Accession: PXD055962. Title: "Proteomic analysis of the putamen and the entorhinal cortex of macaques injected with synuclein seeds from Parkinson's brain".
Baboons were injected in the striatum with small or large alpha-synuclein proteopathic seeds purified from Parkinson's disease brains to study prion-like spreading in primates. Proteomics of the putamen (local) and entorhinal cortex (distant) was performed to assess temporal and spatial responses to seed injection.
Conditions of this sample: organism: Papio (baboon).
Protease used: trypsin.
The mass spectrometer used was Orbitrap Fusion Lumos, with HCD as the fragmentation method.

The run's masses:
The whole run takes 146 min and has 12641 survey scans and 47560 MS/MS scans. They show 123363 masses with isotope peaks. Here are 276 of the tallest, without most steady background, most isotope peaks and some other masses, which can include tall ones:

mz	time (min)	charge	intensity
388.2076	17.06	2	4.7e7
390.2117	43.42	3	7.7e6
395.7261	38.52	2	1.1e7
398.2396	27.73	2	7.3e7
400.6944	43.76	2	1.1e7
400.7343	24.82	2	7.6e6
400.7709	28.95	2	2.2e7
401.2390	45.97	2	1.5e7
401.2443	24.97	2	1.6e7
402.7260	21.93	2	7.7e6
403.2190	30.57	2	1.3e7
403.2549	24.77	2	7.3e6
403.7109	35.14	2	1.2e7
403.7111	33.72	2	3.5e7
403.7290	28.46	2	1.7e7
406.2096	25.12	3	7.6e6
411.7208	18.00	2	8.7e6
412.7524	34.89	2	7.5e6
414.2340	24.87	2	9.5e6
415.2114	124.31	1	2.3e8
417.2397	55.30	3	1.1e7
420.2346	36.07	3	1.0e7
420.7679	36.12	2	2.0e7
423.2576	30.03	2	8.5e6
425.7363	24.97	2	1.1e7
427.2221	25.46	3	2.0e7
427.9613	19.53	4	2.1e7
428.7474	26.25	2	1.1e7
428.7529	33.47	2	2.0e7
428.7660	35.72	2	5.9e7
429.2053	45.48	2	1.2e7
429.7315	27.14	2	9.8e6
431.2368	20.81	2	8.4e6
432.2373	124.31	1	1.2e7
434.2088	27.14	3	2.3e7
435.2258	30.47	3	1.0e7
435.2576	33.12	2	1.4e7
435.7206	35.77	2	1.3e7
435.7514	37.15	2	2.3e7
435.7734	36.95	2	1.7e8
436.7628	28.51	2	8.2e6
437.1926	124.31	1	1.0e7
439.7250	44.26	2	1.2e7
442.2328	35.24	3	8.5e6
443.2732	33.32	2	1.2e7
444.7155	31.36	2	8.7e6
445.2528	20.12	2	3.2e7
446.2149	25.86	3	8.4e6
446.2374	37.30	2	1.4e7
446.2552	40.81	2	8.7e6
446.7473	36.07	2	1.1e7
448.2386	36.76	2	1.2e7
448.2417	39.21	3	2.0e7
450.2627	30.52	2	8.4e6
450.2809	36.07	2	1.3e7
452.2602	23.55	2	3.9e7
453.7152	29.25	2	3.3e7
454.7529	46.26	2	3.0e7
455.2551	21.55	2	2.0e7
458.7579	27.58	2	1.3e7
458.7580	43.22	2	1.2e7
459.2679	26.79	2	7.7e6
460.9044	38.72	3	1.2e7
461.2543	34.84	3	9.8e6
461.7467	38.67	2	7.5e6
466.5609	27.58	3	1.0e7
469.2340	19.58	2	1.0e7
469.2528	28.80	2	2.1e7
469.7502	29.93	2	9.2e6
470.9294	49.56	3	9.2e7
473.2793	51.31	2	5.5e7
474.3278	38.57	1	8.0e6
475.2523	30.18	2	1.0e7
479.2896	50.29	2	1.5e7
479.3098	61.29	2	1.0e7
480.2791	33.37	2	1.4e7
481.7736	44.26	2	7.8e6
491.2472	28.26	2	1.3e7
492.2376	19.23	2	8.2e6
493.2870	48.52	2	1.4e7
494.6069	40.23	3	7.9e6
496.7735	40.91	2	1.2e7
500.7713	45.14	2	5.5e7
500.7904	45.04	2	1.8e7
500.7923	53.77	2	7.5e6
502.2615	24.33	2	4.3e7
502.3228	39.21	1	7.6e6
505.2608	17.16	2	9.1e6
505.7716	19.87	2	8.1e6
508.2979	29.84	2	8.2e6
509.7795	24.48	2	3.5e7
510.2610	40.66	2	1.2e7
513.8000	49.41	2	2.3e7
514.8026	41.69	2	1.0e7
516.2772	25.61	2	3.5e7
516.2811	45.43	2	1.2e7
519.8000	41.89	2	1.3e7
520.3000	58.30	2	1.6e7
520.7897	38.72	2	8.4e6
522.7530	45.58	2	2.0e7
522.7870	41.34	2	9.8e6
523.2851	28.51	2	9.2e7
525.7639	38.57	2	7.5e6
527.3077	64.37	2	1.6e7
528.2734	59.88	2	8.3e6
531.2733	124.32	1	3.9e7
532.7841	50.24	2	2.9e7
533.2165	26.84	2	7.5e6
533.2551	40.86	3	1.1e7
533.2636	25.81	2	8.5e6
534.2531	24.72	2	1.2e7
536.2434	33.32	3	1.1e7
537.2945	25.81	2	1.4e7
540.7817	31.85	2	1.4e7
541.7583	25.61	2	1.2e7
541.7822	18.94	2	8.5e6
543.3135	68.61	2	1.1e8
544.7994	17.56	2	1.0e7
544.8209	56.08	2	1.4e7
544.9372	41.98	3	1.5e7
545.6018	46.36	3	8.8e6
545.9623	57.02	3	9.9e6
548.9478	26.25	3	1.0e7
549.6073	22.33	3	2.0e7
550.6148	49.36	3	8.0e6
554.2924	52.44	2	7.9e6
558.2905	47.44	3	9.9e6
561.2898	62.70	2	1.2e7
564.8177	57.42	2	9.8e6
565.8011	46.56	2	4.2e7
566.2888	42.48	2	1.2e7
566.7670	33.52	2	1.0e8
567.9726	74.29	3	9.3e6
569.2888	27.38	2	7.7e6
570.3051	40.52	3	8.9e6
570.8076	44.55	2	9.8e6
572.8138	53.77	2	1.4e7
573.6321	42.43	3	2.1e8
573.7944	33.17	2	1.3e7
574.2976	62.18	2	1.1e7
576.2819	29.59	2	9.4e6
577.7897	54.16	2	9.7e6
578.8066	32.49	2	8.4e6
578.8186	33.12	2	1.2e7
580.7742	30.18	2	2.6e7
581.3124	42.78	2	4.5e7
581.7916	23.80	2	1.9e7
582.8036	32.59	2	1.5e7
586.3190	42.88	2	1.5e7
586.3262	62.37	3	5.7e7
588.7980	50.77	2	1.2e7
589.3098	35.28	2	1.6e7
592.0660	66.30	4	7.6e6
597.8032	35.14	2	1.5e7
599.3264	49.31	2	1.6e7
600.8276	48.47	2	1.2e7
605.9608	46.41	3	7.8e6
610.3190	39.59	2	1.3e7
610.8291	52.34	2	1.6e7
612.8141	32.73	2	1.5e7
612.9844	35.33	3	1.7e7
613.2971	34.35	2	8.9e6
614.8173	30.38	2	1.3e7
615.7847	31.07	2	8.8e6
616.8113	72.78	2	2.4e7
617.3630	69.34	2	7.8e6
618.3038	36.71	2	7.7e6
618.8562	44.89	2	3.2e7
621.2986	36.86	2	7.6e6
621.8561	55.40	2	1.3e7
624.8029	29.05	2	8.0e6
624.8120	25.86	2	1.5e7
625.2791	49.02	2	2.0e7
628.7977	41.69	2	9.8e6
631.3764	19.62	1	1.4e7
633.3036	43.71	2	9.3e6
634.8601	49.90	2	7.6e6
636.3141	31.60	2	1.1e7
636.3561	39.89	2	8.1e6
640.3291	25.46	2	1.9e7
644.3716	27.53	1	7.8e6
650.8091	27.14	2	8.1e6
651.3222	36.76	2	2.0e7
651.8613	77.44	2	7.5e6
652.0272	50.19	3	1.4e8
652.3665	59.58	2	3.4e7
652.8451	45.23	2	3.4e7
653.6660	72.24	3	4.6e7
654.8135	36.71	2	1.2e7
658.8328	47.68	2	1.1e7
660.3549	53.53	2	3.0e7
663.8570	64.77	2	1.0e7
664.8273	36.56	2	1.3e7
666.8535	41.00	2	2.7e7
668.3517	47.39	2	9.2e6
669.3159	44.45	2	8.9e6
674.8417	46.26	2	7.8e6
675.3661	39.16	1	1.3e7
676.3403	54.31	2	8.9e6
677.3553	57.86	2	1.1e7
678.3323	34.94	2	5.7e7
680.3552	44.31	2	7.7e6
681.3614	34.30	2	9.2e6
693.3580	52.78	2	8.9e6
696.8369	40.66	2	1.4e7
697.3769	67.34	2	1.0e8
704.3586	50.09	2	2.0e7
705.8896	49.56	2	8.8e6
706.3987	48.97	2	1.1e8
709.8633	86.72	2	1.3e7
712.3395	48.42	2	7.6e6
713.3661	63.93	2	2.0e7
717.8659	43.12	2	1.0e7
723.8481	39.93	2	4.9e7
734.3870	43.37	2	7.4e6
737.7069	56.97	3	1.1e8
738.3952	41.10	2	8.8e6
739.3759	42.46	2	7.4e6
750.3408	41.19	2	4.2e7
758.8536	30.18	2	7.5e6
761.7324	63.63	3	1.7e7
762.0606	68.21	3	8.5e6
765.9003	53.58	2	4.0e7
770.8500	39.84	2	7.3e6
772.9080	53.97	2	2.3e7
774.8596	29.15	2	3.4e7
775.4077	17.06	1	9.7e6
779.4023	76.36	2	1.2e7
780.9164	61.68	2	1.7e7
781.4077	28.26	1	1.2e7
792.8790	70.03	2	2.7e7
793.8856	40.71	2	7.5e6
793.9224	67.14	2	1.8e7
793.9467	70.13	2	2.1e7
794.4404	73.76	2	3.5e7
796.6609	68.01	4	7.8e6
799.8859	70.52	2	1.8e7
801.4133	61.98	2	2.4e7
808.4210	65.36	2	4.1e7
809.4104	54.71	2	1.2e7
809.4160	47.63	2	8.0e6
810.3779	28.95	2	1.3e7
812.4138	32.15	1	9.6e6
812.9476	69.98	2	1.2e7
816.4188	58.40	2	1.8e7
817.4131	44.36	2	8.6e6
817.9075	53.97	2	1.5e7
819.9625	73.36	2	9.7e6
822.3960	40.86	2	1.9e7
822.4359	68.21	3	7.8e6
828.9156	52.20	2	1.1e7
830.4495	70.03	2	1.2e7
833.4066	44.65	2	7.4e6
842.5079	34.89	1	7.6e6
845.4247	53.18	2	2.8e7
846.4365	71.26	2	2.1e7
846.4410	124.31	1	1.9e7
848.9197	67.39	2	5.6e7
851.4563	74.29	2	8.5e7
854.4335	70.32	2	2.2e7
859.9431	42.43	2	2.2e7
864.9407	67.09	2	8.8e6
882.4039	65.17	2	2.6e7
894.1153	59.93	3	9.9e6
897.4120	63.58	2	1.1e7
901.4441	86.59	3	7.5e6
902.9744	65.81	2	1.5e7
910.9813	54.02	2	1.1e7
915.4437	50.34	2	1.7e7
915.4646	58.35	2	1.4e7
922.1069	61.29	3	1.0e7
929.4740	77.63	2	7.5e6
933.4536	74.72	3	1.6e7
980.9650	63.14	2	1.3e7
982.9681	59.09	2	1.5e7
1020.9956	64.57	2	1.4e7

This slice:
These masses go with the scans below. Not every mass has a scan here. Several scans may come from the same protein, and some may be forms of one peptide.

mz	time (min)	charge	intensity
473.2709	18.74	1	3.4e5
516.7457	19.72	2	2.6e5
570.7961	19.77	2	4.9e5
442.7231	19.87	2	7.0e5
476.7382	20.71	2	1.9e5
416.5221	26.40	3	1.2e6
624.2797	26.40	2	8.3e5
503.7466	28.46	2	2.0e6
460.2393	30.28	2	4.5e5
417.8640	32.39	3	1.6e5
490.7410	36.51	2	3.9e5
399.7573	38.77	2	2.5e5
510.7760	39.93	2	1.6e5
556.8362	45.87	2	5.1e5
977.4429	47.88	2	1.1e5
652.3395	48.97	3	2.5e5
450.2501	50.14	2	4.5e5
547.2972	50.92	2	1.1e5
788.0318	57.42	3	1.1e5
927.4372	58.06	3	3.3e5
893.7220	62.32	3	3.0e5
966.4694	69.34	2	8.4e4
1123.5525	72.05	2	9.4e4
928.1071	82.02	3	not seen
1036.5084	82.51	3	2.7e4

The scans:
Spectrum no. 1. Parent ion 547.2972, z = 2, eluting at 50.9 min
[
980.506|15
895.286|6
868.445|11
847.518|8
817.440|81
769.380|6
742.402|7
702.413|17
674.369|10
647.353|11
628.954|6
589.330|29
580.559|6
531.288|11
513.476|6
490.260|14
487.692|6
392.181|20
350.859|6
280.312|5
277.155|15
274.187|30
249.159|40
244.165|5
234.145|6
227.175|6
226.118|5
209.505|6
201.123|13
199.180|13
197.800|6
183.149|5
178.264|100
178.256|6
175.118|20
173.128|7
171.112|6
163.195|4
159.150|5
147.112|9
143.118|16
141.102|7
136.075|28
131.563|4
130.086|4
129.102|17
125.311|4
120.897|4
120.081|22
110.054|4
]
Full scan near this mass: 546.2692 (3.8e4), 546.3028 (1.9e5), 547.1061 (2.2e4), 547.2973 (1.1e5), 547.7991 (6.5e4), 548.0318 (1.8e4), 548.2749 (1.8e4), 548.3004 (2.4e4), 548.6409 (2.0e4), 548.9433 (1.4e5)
Putative peptide: LYDIVTDVR, probability 0.99
Protein: D-2-hydroxyglutarate dehydrogenase, mitochondrial (D2HGDH, A0A096N2N2, Papio anubis)
Fragment annotation: 136.075 [immonium Y], 173.128 [int(VT-CO)], 175.118 [y1], 201.123 [int(VT)], 249.159 [a2], 274.187 [y2], 277.155 [b2], 392.181 [b3], 490.260 [y4], 589.330 [y5], 702.413 [y6], 817.440 [y7], 980.506 [y8]

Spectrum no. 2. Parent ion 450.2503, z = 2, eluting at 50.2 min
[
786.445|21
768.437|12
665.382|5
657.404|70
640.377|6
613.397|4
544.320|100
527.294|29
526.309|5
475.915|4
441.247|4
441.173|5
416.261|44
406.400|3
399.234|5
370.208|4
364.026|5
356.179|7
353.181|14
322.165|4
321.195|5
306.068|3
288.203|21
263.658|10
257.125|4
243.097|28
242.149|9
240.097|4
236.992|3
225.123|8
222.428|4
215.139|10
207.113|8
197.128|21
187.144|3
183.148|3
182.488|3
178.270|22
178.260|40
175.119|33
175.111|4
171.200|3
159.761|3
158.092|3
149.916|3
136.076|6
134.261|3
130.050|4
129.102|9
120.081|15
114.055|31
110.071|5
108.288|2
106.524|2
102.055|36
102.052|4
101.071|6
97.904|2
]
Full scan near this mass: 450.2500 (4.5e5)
Putative peptide: [Acetyl]-AELQQLR, probability 0.50; [Acetyl]-AEIQQLR, probability 0.50
Protein: Protein diaphanous homolog 2 (DIAPH2, A0A2I3NDG9, Papio anubis)
Fragment annotation (best match): 101.071 [immonium Q], 102.055 [immonium E], 114.055 [b1], 158.092 [y1-NH3], 175.119 [y1], 242.149 [int(LQ)], 243.097 [b2], 257.125 [int(QQ)], 288.203 [y2], 356.179 [b3], 370.208 [int(LQQ)], 399.234 [y3-NH3], 416.261 [y3], 441.247 [precursor-H2O++], 526.309 [y4-H2O], 527.294 [y4-NH3], 544.320 [y4], 640.377 [y5-NH3], 657.404 [y5], 768.437 [y6-H2O], 786.445 [y6]

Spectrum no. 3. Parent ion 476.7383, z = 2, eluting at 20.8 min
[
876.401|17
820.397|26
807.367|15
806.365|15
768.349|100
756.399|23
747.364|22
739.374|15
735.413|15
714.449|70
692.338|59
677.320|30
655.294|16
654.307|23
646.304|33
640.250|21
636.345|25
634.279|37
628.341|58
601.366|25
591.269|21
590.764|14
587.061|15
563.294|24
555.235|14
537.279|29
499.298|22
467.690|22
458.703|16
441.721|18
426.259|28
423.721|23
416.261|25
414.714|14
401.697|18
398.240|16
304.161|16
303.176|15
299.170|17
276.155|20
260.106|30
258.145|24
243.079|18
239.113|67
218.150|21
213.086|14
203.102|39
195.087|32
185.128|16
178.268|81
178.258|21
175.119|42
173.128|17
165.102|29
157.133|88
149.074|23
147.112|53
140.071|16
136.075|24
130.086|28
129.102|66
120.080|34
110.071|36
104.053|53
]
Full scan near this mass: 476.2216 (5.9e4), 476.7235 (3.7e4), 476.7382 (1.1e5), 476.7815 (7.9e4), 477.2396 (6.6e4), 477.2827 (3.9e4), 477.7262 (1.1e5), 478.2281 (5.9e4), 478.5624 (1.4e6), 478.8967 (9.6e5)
Putative peptide: AINVQEEK and a sodium ion in place of a proton (+21.982 Da), position not fixed by the fragments, probability 0.90
Protein: Spectrin alpha chain, non-erythrocytic 1 (SPTAN1, A0A2I3M9C3, Papio anubis)
Fragment annotation: 129.102 [y1-H2O], 130.086 [y1-NH3], 147.112 [y1], 157.133 [a2], 185.128 [b2], 258.145 [y2-H2O], 276.155 [y2], 299.170 [b3], 398.240 [b4], 555.235 [y4], 654.307 [y5], 677.320 [b6], 768.349 [y6], 806.365 [b7], 807.367 [b7 13C]

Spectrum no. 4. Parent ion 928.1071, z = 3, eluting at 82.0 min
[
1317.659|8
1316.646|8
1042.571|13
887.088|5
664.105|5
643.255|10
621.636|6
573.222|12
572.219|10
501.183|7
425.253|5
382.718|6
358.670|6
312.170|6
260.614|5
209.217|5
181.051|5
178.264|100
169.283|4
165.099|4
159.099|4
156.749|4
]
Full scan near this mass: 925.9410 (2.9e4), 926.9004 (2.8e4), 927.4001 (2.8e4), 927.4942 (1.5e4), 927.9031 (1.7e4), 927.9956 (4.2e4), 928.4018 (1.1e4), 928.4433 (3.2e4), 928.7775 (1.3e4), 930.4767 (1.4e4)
Putative peptide: unassigned

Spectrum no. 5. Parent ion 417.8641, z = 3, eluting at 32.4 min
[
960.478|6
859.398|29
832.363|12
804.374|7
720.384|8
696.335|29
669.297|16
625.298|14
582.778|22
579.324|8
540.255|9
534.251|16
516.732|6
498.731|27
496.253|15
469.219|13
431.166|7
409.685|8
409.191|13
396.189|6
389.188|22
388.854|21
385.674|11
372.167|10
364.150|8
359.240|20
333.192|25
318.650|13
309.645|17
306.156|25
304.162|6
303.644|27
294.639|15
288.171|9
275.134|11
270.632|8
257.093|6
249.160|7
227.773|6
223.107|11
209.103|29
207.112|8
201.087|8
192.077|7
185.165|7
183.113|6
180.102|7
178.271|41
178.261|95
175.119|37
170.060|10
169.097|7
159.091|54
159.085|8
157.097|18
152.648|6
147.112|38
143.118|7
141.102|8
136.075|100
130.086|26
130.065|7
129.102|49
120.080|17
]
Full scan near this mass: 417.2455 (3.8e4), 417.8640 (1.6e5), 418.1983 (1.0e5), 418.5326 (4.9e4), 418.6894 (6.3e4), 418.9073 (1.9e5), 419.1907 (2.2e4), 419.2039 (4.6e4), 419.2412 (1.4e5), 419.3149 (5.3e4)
Putative peptide: SPAHYAEYWK, probability 0.99
Protein: Enoyl-CoA delta isomerase 1, mitochondrial (ECI1, A0A8I5N556, Papio anubis)
Fragment annotation: 129.102 [y1-H2O], 130.086 [y1-NH3], 136.075 [immonium Y], 147.112 [y1], 157.097 [a2], 159.091 [immonium W], 306.156 [int(PAH)], 333.192 [y2], 364.150 [int(YAE)], 372.167 [int(AHY)], 388.854 [y9+++], 389.188 [y9+++ 13C], 469.219 [int(PAHY)], 496.253 [y3], 498.731 [y7++], 534.251 [y8++], 540.255 [int(PAHYA)], 582.778 [y9++], 625.298 [y4], 669.297 [int(PAHYAE)], 696.335 [y5], 859.398 [y6]

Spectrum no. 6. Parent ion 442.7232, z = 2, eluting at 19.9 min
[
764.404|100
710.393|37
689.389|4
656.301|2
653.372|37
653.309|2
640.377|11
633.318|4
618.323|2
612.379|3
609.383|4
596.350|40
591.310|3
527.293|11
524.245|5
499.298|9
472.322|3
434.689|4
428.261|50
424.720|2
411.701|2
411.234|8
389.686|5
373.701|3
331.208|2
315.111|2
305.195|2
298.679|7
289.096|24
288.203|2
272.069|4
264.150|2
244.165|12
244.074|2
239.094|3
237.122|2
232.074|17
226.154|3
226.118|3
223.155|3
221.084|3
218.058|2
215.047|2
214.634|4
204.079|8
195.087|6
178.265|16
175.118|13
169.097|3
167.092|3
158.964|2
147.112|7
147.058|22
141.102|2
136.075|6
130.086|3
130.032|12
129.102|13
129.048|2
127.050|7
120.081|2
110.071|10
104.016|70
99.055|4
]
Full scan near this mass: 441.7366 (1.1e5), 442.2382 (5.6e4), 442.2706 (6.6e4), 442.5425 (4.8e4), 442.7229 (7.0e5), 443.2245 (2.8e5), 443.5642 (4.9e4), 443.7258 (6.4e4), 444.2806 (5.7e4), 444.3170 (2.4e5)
Putative peptide: C[Propionamide]GGPAPGVR, probability 0.90
Protein: Neurocan core protein (NCAN, A0A0A0MXI6, Papio anubis)
Fragment annotation: 141.102 [int(PA-CO)], 147.058 [a1], 169.097 [int(PA)], 175.118 [y1], 204.079 [a2], 214.634 [y4++], 226.118 [int(GPA)], 232.074 [b2], 289.096 [b3], 298.679 [y6++], 331.208 [y3], 411.234 [y4-NH3], 428.261 [y4], 499.298 [y5], 596.350 [y6], 653.372 [y7], 710.393 [y8]

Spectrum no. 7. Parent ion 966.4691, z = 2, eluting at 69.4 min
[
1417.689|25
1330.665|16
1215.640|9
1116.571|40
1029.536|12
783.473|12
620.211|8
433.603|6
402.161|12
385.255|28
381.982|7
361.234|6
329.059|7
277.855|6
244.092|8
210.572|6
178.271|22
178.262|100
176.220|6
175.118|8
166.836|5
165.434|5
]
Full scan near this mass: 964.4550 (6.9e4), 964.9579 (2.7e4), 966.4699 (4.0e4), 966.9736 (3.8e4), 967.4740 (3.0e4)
Putative peptide: SAQDLSDVSMDEVGIPLR, probability 0.99
Protein: Sorbin and SH3 domain containing 1 (SORBS1, A0A2I3M4U0, Papio anubis)
Fragment annotation: 175.118 [y1], 244.092 [int(QD)], 385.255 [y3], 402.161 [b4], 783.473 [y7], 1029.536 [y9], 1116.571 [y10], 1215.640 [y11], 1330.665 [y12], 1417.689 [y13]

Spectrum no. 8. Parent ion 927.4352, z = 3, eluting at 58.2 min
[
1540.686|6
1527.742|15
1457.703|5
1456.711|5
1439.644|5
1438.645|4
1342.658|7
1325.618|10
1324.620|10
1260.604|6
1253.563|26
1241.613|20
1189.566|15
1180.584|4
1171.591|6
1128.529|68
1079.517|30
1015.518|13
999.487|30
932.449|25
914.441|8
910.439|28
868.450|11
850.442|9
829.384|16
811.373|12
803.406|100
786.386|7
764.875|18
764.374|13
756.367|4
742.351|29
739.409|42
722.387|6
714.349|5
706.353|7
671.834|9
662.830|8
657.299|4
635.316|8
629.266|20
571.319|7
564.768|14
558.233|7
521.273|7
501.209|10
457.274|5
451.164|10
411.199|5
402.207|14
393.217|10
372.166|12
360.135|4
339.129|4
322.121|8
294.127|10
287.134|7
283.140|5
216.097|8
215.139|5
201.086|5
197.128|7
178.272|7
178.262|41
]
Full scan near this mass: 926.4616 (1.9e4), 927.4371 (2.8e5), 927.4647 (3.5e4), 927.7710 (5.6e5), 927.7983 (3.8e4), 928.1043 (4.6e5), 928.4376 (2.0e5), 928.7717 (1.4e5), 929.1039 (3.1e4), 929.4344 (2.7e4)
Putative peptide: none found

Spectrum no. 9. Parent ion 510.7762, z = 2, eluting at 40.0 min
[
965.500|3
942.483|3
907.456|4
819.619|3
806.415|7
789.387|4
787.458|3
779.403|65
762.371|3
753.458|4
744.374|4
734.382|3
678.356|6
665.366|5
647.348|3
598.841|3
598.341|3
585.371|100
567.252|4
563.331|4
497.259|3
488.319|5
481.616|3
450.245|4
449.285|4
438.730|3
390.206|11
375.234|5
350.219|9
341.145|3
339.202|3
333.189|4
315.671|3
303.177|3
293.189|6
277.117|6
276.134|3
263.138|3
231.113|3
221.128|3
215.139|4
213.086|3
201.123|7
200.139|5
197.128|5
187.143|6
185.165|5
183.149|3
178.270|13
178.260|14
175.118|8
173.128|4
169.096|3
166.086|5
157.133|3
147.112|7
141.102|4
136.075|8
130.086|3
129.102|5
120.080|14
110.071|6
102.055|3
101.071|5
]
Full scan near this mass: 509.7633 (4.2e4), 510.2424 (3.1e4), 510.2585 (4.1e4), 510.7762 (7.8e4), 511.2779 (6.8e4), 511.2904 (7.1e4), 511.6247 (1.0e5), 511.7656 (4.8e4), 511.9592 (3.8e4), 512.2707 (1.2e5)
Putative peptide: ITQDIFQR, probability 0.90
Protein: Methionine--tRNA ligase, cytoplasmic (MARS1, A0A096MU73, Papio anubis)
Fragment annotation: 101.071 [immonium Q], 120.080 [immonium F], 175.118 [y1], 187.143 [a2], 197.128 [b2-H2O], 215.139 [b2], 303.177 [y2], 450.245 [y3], 563.331 [y4], 678.356 [y5], 789.387 [y6-NH3], 806.415 [y6], 907.456 [y7]
Probable co-eluting peptide: VLHVSENPAPLTVR, charge 3, m/z 511.29; its peaks: 350.219 [b3], 375.234 [y3], 449.285 [b4], 488.319 [y4], 585.371 [y5], 753.458 [y7], 779.403 [b7]

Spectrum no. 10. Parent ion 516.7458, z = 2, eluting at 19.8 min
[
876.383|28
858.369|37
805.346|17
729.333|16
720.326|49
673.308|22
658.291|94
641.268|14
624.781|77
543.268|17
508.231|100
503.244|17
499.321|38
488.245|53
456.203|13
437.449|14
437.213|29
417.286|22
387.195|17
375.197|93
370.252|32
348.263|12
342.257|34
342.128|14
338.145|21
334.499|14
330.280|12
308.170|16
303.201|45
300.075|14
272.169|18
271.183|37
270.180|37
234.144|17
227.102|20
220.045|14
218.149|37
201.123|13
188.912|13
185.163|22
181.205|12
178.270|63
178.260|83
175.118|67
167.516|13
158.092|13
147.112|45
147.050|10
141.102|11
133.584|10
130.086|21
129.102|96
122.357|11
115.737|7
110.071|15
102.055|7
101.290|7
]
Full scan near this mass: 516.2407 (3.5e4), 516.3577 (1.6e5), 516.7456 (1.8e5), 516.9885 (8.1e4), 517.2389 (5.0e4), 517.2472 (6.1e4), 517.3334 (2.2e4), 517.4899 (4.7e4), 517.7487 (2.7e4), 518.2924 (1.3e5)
Putative peptide: RAWEDAER, probability 0.99
Protein: Neurocan core protein (NCAN, A0A0A0MXI6, Papio anubis)
Fragment annotation: 102.055 [immonium E], 158.092 [y1-NH3], 175.118 [y1], 375.197 [y3], 508.231 [precursor-NH3++], 543.268 [b4], 641.268 [b5-NH3], 658.291 [b5], 729.333 [b6], 805.346 [y6], 858.369 [b7], 876.383 [y7]

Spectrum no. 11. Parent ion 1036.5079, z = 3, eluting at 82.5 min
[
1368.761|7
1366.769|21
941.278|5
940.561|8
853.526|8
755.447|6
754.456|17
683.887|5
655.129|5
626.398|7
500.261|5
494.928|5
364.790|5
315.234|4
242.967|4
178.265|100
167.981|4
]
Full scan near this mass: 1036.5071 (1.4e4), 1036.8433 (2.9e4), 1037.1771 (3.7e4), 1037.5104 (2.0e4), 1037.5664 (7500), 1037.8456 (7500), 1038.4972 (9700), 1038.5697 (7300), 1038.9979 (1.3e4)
Putative peptide: MDQFEGPPANYINTYPTDLSVGAGPAILR, probability 0.60
Protein: RAVE complex protein Rav1 C-terminal domain-containing protein (A0A8I5NC54, Papio anubis), if the peptide is right
Fragment annotation: 626.398 [y6], 683.887 [y14++], 754.456 [y8], 853.526 [y9], 940.561 [y10], 1366.769 [y14]

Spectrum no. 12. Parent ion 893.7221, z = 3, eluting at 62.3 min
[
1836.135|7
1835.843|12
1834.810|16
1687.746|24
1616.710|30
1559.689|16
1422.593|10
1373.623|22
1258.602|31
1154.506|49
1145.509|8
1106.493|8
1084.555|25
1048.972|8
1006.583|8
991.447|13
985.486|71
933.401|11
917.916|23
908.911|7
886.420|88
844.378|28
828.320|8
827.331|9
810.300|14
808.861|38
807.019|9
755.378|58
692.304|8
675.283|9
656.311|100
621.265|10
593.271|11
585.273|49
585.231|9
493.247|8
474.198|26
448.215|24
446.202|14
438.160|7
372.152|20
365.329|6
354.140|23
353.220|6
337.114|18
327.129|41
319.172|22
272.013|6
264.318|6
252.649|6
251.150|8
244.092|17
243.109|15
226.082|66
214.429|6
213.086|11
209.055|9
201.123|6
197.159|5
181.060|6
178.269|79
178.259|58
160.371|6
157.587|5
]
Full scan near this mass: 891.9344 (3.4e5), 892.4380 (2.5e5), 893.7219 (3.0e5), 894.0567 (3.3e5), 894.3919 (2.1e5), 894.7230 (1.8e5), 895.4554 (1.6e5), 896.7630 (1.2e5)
Putative peptide: ENQPDNFFAGGEDC[Propionamide]VVMVAHESGR, probability 0.90
Protein: Neurocan core protein (NCAN, A0A0A0MXI6, Papio anubis)
Fragment annotation: 213.086 [int(PD)], 226.082 [b2-H2O], 243.109 [int(NQ)], 244.092 [b2], 319.172 [y3], 327.129 [int(PDN)], 354.140 [b3-H2O], 372.152 [b3], 448.215 [y4], 474.198 [int(PDNF)], 493.247 [y9++], 585.273 [y5], 621.265 [int(PDNFF)], 656.311 [y6], 692.304 [int(PDNFFA)], 755.378 [y7], 808.861 [y15++], 827.331 [b7-H2O], 828.320 [b7-NH3], 844.378 [y16++], 886.420 [y8], 908.911 [y17-H2O++], 917.916 [y17++], 985.486 [y9], 991.447 [y18++], 1084.555 [y10], 1145.509 [y21-H2O++], 1154.506 [y21++], 1258.602 [y11], 1373.623 [y12], 1559.689 [y14], 1616.710 [y15], 1687.746 [y16], 1834.810 [y17]

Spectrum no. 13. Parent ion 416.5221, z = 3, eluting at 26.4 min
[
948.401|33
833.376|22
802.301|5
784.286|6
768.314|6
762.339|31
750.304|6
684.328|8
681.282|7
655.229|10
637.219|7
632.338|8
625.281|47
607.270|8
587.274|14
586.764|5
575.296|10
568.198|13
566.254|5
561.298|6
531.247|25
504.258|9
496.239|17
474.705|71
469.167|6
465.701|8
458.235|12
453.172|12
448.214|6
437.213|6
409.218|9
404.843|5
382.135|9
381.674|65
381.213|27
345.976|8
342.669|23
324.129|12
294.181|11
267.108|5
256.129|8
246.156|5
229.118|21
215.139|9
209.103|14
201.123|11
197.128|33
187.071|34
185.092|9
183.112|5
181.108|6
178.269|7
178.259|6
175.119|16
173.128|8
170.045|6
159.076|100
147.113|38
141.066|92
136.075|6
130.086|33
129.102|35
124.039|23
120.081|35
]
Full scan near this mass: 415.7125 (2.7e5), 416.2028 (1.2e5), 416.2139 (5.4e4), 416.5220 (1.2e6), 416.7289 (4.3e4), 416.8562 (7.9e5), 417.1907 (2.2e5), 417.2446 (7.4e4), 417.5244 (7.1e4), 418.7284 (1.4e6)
Putative peptide: GEIDAHEDSFK, probability 0.99
Protein: Spectrin alpha chain, non-erythrocytic 1 (SPTAN1, A0A2I3M9C3, Papio anubis)
Fragment annotation: 120.081 [immonium F], 129.102 [y1-H2O], 130.086 [y1-NH3], 147.113 [y1], 159.076 [a2], 181.108 [int(AH-CO)], 187.071 [b2], 201.123 [int(ID-CO)], 209.103 [int(AH)], 229.118 [int(ID)], 267.108 [int(HE)], 294.181 [y2], 324.129 [int(DAH)], 381.213 [y3], 381.674 [y6++], 382.135 [int(HED)], 437.213 [int(IDAH)], 453.172 [int(DAHE)], 465.701 [y8-H2O++], 469.167 [int(HEDS)], 474.705 [y8++], 496.239 [y4], 531.247 [y9++], 586.764 [y10-H2O++], 607.270 [y5-H2O], 625.281 [y5], 762.339 [y6], 833.376 [y7], 948.401 [y8]

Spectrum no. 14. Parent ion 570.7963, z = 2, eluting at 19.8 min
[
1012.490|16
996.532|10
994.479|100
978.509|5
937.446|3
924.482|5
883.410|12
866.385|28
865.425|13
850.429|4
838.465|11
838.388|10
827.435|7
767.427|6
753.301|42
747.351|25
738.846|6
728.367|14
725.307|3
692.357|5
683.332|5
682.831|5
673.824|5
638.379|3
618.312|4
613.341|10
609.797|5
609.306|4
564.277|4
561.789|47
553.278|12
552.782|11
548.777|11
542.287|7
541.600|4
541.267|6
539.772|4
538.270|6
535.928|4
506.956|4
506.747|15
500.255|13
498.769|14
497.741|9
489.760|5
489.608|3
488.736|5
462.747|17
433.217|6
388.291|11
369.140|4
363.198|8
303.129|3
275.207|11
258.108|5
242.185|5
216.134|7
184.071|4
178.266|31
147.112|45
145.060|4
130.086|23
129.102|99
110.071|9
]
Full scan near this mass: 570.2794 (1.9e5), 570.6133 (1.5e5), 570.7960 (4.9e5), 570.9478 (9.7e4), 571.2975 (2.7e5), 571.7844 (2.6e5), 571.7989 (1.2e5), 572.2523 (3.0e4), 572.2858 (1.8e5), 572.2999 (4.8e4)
Putative peptide: GSGTAEVELKK with a sodium ion in place of a proton (+21.982 Da); the site is not settled, probability 0.90
Protein: Pyruvate kinase (PKM, A0A096NMM2, Papio anubis)
Fragment annotation: 129.102 [y1-H2O], 130.086 [y1-NH3], 145.060 [b2], 147.112 [y1], 184.071 [b3-H2O], 242.185 [int(LK)], 275.207 [y2], 303.129 [b4], 388.291 [y3], 488.736 [b10-H2O++], 489.760 [y9-H2O++], 497.741 [b10++], 498.769 [y9++], 542.287 [y10++], 561.789 [precursor-H2O++], 638.379 [y5], 725.307 [a8], 753.301 [b8], 767.427 [y6], 838.388 [a9], 838.465 [y7], 866.385 [b9], 994.479 [b10], 996.532 [y9]

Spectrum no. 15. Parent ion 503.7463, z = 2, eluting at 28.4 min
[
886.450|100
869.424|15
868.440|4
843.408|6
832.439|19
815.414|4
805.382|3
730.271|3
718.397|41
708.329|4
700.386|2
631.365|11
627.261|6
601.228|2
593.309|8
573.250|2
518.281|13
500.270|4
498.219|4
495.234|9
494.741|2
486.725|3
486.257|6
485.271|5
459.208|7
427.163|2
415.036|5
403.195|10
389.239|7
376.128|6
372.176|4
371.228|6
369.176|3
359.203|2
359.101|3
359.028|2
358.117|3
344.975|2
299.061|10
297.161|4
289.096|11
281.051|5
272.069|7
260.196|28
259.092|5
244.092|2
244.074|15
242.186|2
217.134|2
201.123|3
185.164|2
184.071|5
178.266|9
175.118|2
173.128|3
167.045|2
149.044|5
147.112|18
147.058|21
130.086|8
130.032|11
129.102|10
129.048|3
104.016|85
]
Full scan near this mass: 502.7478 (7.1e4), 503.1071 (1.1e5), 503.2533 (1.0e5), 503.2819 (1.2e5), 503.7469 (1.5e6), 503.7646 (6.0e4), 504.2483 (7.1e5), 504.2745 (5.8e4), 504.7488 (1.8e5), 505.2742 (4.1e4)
Putative peptide: C[Propionamide]NSLEEIK, probability 0.90
Protein: Spectrin alpha chain, non-erythrocytic 1 (SPTAN1, A0A2I3M9C3, Papio anubis)
Fragment annotation: 129.102 [y1-H2O], 130.086 [y1-NH3], 147.058 [a1], 147.112 [y1], 242.186 [y2-H2O], 260.196 [y2], 272.069 [b2-NH3], 289.096 [b2], 358.117 [b3-H2O], 359.101 [b3-NH3], 371.228 [y3-H2O], 372.176 [int(LEE)], 376.128 [b3], 389.239 [y3], 459.208 [int(SLEE)], 494.741 [precursor-H2O++], 495.234 [precursor-NH3++], 500.270 [y4-H2O], 518.281 [y4], 601.228 [b5-NH3], 631.365 [y5], 700.386 [y6-H2O], 718.397 [y6], 730.271 [b6-NH3], 815.414 [y7-NH3], 832.439 [y7]

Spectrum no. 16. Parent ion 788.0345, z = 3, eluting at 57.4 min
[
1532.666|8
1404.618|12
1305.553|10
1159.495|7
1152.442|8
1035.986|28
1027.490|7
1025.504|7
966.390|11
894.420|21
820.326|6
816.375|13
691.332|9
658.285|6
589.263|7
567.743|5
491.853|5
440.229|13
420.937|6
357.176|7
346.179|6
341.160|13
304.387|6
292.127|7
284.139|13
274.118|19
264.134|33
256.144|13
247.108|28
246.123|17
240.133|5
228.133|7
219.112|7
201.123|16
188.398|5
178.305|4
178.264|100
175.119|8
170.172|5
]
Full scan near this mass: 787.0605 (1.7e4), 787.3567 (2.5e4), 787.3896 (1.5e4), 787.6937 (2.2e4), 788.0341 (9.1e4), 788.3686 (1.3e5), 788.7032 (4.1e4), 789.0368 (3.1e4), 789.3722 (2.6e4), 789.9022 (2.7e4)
Putative peptide: QYPWGVVQVENENHC[Carbamidomethyl]D[Methyl]FVK, probability 0.15; QYPWGVVQVENE[Methyl]NHC[Carbamidomethyl]DFVK, probability 0.15; QYPWGVVQVE[Methyl]NENHC[Carbamidomethyl]DFVK, probability 0.10
Protein: Septin (SEPTIN11, A0A2I3LV20, Papio anubis), if the peptide is right
Fragment annotation (best match): 264.134 [a2], 274.118 [b2-H2O], 292.127 [b2], 341.160 [int(PWG)], 357.176 [int(QVE)], 440.229 [int(PWGV)], 816.375 [y13++], 894.420 [y15++], 1035.986 [y17++], 1305.553 [y10], 1404.618 [y11], 1532.666 [y12]

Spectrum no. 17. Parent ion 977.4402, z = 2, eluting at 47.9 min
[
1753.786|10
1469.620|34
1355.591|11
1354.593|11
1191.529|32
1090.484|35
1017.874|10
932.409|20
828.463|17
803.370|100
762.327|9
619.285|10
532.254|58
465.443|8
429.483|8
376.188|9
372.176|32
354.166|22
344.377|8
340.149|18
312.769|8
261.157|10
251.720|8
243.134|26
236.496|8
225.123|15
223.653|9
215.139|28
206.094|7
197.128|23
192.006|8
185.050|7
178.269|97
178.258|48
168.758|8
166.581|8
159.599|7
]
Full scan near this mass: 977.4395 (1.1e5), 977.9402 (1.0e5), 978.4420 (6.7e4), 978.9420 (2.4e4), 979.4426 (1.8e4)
Putative peptide: EIEIDYTGTEPSSPC[Propionamide]NK, probability 0.75
Protein: Cell cycle control protein 50A (TMEM30A, A0A096NYP1, Papio anubis), if the peptide is right
Fragment annotation: 215.139 [a2], 225.123 [b2-H2O], 243.134 [b2], 261.157 [y2], 354.166 [b3-H2O], 372.176 [b3], 532.254 [y4], 619.285 [y5], 803.370 [y7], 932.409 [y8], 1090.484 [y10], 1191.529 [y11], 1354.593 [y12], 1355.591 [y12 13C], 1469.620 [y13]

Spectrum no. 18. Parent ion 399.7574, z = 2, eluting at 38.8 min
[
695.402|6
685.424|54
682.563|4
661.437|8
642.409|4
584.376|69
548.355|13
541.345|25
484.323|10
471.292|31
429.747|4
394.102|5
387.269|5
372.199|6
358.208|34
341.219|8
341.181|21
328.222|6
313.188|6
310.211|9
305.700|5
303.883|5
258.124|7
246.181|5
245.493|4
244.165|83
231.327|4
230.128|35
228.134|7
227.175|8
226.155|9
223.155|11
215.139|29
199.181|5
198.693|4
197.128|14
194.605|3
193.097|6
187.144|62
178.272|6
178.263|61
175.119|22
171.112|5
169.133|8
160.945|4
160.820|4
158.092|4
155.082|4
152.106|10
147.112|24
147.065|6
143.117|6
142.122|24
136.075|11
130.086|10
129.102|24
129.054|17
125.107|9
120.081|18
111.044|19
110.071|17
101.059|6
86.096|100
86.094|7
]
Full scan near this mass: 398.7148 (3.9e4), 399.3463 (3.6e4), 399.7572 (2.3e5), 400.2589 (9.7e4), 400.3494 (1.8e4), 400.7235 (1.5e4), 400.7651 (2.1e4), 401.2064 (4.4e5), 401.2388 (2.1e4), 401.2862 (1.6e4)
Putative peptide: LTLLNPK, probability 0.95
Protein: ATP-citrate synthase (ACLY, A0A2I3M8B0, Papio anubis)
Fragment annotation: 86.096 [immonium L/I], 129.102 [y1-H2O], 130.086 [y1-NH3], 147.112 [y1], 187.144 [a2], 197.128 [b2-H2O], 199.181 [int(LL-CO)], 215.139 [b2], 226.155 [y2-H2O], 227.175 [int(LL)], 228.134 [int(LN)], 244.165 [y2], 310.211 [b3-H2O], 328.222 [b3], 341.181 [y3-NH3], 341.219 [int(LLN)], 358.208 [y3], 471.292 [y4], 584.376 [y5], 685.424 [y6]

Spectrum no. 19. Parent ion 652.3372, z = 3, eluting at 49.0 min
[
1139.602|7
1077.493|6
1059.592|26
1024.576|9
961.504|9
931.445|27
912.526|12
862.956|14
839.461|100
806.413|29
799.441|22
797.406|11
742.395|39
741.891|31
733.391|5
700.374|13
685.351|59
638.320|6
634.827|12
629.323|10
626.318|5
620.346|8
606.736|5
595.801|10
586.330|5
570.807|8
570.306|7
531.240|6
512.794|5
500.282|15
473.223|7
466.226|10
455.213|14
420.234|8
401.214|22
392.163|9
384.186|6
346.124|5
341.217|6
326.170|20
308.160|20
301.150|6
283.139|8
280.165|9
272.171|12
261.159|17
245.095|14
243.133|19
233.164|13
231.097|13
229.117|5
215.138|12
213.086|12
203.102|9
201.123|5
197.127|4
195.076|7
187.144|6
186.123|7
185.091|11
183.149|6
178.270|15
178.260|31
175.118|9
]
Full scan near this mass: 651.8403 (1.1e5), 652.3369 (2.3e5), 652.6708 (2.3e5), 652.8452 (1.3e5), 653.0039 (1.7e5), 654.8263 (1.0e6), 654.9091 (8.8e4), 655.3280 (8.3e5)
Putative peptide: ETIELTEDGKPLEVPER, probability 0.99
Protein: Solute carrier family 17 member 6 (SLC17A6, A0A096MX10, Papio anubis)
Fragment annotation: 175.118 [y1], 186.123 [int(GK)], 187.144 [int(TI-CO)], 197.127 [int(VP)], 201.123 [int(EV-CO)], 203.102 [a2], 213.086 [b2-H2O], 215.138 [int(TI)], 229.117 [int(EV)], 231.097 [b2], 243.133 [int(IE)], 301.150 [int(DGK)], 326.170 [b3-H2O], 346.124 [int(TED)], 384.186 [y3-NH3], 401.214 [y3], 420.234 [y7++], 455.213 [b4-H2O], 473.223 [b4], 500.282 [y4], 512.794 [y9++], 570.306 [y10++], 570.807 [y10++ 13C], 626.318 [y11-NH3++], 629.323 [y5], 634.827 [y11++], 685.351 [y12++], 741.891 [y13++], 742.395 [y13++ 13C], 797.406 [y14-H2O++], 806.413 [y14++], 839.461 [y7], 862.956 [y15++], 1024.576 [y9], 1139.602 [y10]
Probable co-eluting peptide: PM[Oxidation]FIVNTNVPR, charge 2, m/z 652.34; its peaks: 245.095 [b2], 272.171 [y2], 392.163 [b3], 586.330 [y5], 700.374 [y6], 799.441 [y7], 912.526 [y8], 1059.592 [y9]

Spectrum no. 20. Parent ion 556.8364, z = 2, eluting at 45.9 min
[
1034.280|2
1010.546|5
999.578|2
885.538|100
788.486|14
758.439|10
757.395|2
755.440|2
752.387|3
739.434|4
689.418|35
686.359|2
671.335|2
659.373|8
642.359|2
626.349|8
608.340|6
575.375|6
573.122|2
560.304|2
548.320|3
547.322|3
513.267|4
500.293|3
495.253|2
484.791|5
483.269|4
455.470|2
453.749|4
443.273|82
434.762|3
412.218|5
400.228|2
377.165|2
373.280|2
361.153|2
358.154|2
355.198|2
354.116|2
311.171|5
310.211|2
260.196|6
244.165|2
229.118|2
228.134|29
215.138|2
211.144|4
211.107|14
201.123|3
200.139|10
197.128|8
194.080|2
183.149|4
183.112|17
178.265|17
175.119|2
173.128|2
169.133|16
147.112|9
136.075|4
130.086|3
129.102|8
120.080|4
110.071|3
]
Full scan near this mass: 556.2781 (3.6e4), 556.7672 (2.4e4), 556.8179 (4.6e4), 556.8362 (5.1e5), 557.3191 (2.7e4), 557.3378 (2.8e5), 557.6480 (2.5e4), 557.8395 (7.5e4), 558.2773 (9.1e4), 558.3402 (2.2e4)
Putative peptide: LNPVNTTLLK, probability 0.99
Protein: NDRG family member 3 (NDRG3, A0A2I3M8Q0, Papio anubis)
Fragment annotation: 129.102 [y1-H2O], 130.086 [y1-NH3], 147.112 [y1], 169.133 [int(PV-CO)], 197.128 [int(PV)], 200.139 [a2], 211.107 [b2-NH3], 215.138 [int(TL)], 228.134 [b2], 260.196 [y2], 311.171 [int(NPV)], 373.280 [y3], 412.218 [int(PVNT)], 434.762 [y8-NH3++], 443.273 [y8++], 500.293 [y9++], 513.267 [int(PVNTT)], 548.320 [precursor-NH3++], 575.375 [y5], 626.349 [int(PVNTTL)], 689.418 [y6], 788.486 [y7], 885.538 [y8], 999.578 [y9]

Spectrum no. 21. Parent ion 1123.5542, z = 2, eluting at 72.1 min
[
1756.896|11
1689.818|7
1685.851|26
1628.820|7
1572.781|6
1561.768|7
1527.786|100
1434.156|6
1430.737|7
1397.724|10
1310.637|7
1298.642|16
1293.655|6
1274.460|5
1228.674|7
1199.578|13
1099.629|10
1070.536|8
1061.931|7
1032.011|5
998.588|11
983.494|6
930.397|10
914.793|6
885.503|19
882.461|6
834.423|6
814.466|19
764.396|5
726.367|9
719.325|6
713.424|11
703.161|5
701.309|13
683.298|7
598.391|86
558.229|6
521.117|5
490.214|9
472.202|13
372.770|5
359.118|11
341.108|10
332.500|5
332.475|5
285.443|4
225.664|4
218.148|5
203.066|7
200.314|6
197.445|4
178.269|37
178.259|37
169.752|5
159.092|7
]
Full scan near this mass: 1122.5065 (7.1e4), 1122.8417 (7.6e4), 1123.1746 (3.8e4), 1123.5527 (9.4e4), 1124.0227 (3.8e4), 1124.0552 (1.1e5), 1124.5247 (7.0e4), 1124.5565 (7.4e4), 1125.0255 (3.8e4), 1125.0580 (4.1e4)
Putative peptide: DSSSLAGTPSDETLATDPLGLAK, probability 0.99
Protein: PTPRF interacting protein alpha 3 (PPFIA3, A0A0A0MW11, Papio anubis)
Fragment annotation: 203.066 [b2], 218.148 [y2], 359.118 [b4-H2O], 472.202 [b5-H2O], 490.214 [b5], 598.391 [y6], 701.309 [b8-H2O], 713.424 [y7], 719.325 [b8], 764.396 [y15++], 814.466 [y8], 834.423 [y17-H2O++], 885.503 [y9], 998.588 [y10], 1099.629 [y11], 1228.674 [y12], 1430.737 [y14], 1527.786 [y15], 1628.820 [y16], 1685.851 [y17], 1756.896 [y18]
Probable co-eluting peptide: WGDAGAEYVVESTGVFTTTEK, charge 2, m/z 1124.02; its peaks: 558.229 [b6], 726.367 [y6], 882.461 [y8], 1070.536 [y10], 1199.578 [y11], 1298.642 [y12], 1397.724 [y13], 1689.818 [y15]

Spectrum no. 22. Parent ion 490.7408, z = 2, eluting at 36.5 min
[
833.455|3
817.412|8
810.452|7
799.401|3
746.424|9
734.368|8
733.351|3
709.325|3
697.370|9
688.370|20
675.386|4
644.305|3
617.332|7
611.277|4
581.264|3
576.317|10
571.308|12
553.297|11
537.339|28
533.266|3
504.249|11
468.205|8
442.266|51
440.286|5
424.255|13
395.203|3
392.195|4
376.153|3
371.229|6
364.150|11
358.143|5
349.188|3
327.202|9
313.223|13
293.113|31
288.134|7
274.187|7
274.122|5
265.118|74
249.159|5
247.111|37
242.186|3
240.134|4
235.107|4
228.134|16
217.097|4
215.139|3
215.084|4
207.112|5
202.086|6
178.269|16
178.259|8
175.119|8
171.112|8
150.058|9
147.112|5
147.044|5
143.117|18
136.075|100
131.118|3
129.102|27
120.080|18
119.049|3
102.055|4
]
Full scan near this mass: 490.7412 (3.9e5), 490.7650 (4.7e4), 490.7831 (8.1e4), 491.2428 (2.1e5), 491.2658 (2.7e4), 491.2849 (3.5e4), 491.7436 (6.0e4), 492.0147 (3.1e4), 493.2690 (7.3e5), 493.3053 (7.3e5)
Putative peptide: YEALKEPM, probability 0.99
Protein: Spectrin alpha chain, non-erythrocytic 1 (SPTAN1, A0A2I3M9C3, Papio anubis)
Fragment annotation: 102.055 [immonium E], 136.075 [immonium Y], 150.058 [y1], 242.186 [int(LK)], 247.111 [y2], 265.118 [a2], 293.113 [b2], 313.223 [int(ALK)], 358.143 [y3-H2O], 364.150 [b3], 371.229 [int(LKE)], 376.153 [y3], 442.266 [int(EALK)], 504.249 [y4], 617.332 [y5], 688.370 [y6], 734.368 [b6], 799.401 [y7-H2O], 817.412 [y7]

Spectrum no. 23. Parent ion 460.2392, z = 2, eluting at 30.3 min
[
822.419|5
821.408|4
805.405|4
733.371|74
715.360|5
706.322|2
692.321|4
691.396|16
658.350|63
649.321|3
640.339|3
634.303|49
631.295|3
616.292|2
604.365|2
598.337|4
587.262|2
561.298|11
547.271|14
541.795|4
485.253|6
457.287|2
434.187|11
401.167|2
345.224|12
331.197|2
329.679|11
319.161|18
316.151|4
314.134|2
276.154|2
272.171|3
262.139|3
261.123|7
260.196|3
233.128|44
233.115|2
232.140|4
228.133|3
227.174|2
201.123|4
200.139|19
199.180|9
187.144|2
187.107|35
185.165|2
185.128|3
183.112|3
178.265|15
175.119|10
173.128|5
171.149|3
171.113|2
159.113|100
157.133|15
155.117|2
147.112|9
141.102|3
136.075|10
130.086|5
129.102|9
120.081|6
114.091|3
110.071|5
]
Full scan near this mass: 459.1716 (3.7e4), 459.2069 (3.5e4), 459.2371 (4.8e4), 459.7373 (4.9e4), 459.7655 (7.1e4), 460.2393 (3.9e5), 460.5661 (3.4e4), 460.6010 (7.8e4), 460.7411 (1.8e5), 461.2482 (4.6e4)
Putative peptide: SVVSLDGDK, probability 0.99
Protein: Cytosolic fatty-acid binding proteins domain-containing protein (A0A8I5N3N2, Papio anubis)
Fragment annotation: 129.102 [y1-H2O], 130.086 [y1-NH3], 147.112 [y1], 159.113 [a2], 173.128 [int(SL-CO)], 183.112 [int(SL-H2O)], 187.107 [b2], 201.123 [int(SL)], 262.139 [y2], 316.151 [int(SLD)], 319.161 [y3], 401.167 [int(LDGD)], 434.187 [y4], 547.271 [y5], 616.292 [y6-H2O], 634.303 [y6], 715.360 [y7-H2O], 733.371 [y7]

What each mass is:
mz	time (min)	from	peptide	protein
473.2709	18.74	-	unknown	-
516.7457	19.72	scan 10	RAWEDAER	NCAN
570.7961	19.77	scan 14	GSGTAEVELKK, carrying a sodium ion in place of a proton (+21.982 Da) at an undetermined site	PKM
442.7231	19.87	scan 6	C[Propionamide]GGPAPGVR	NCAN
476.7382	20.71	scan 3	AINVQEEK and a sodium ion in place of a proton (+21.982 Da), position not fixed by the fragments	SPTAN1
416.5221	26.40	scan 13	GEIDAHEDSFK	SPTAN1
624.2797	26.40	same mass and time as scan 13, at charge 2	GEIDAHEDSFK	SPTAN1
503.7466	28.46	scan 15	C[Propionamide]NSLEEIK	SPTAN1
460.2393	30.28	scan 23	SVVSLDGDK	Cytosolic fatty-acid binding proteins domain-containing protein (A0A8I5N3N2)
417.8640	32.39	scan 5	SPAHYAEYWK	ECI1
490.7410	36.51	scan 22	YEALKEPM	SPTAN1
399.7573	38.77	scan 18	LTLLNPK	ACLY
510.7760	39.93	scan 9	ITQDIFQR	MARS1
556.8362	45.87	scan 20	LNPVNTTLLK	NDRG3
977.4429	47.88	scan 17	EIEIDYTGTEPSSPC[Propionamide]NK (uncertain)	TMEM30A, if the peptide is right
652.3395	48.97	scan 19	ETIELTEDGKPLEVPER	SLC17A6
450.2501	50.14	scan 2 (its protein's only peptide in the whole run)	[Acetyl]-AELQQLR (I or L uncertain)	DIAPH2 (rests on one peptide)
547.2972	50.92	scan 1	LYDIVTDVR	D2HGDH
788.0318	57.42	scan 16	QYPWGVVQVENENHC[Carbamidomethyl]D[Methyl]FVK (only a guess)	SEPTIN11, if the peptide is right
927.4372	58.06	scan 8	unknown	-
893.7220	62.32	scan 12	ENQPDNFFAGGEDC[Propionamide]VVMVAHESGR	NCAN
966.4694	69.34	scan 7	SAQDLSDVSMDEVGIPLR	SORBS1
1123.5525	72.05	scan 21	DSSSLAGTPSDETLATDPLGLAK	PPFIA3
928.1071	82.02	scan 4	unknown	-
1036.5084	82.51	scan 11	MDQFEGPPANYINTYPTDLSVGAGPAILR (uncertain)	RAVE complex protein Rav1 C-terminal domain-containing protein (A0A8I5NC54), if the peptide is right

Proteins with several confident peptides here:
- Scans 3, 13, 15 and 22: 4 peptides of Spectrin alpha chain, non-erythrocytic 1 (SPTAN1, A0A2I3M9C3, Papio anubis). These scans cover residues 544-554, 902-909, 1629-1636 and 2261-2268 of its 2613 residues.
- Scans 6, 10 and 12: 3 peptides of Neurocan core protein (NCAN, A0A0A0MXI6, Papio anubis). These scans cover residues 325-333, 1106-1113 and 1170-1193 of its 1320 residues.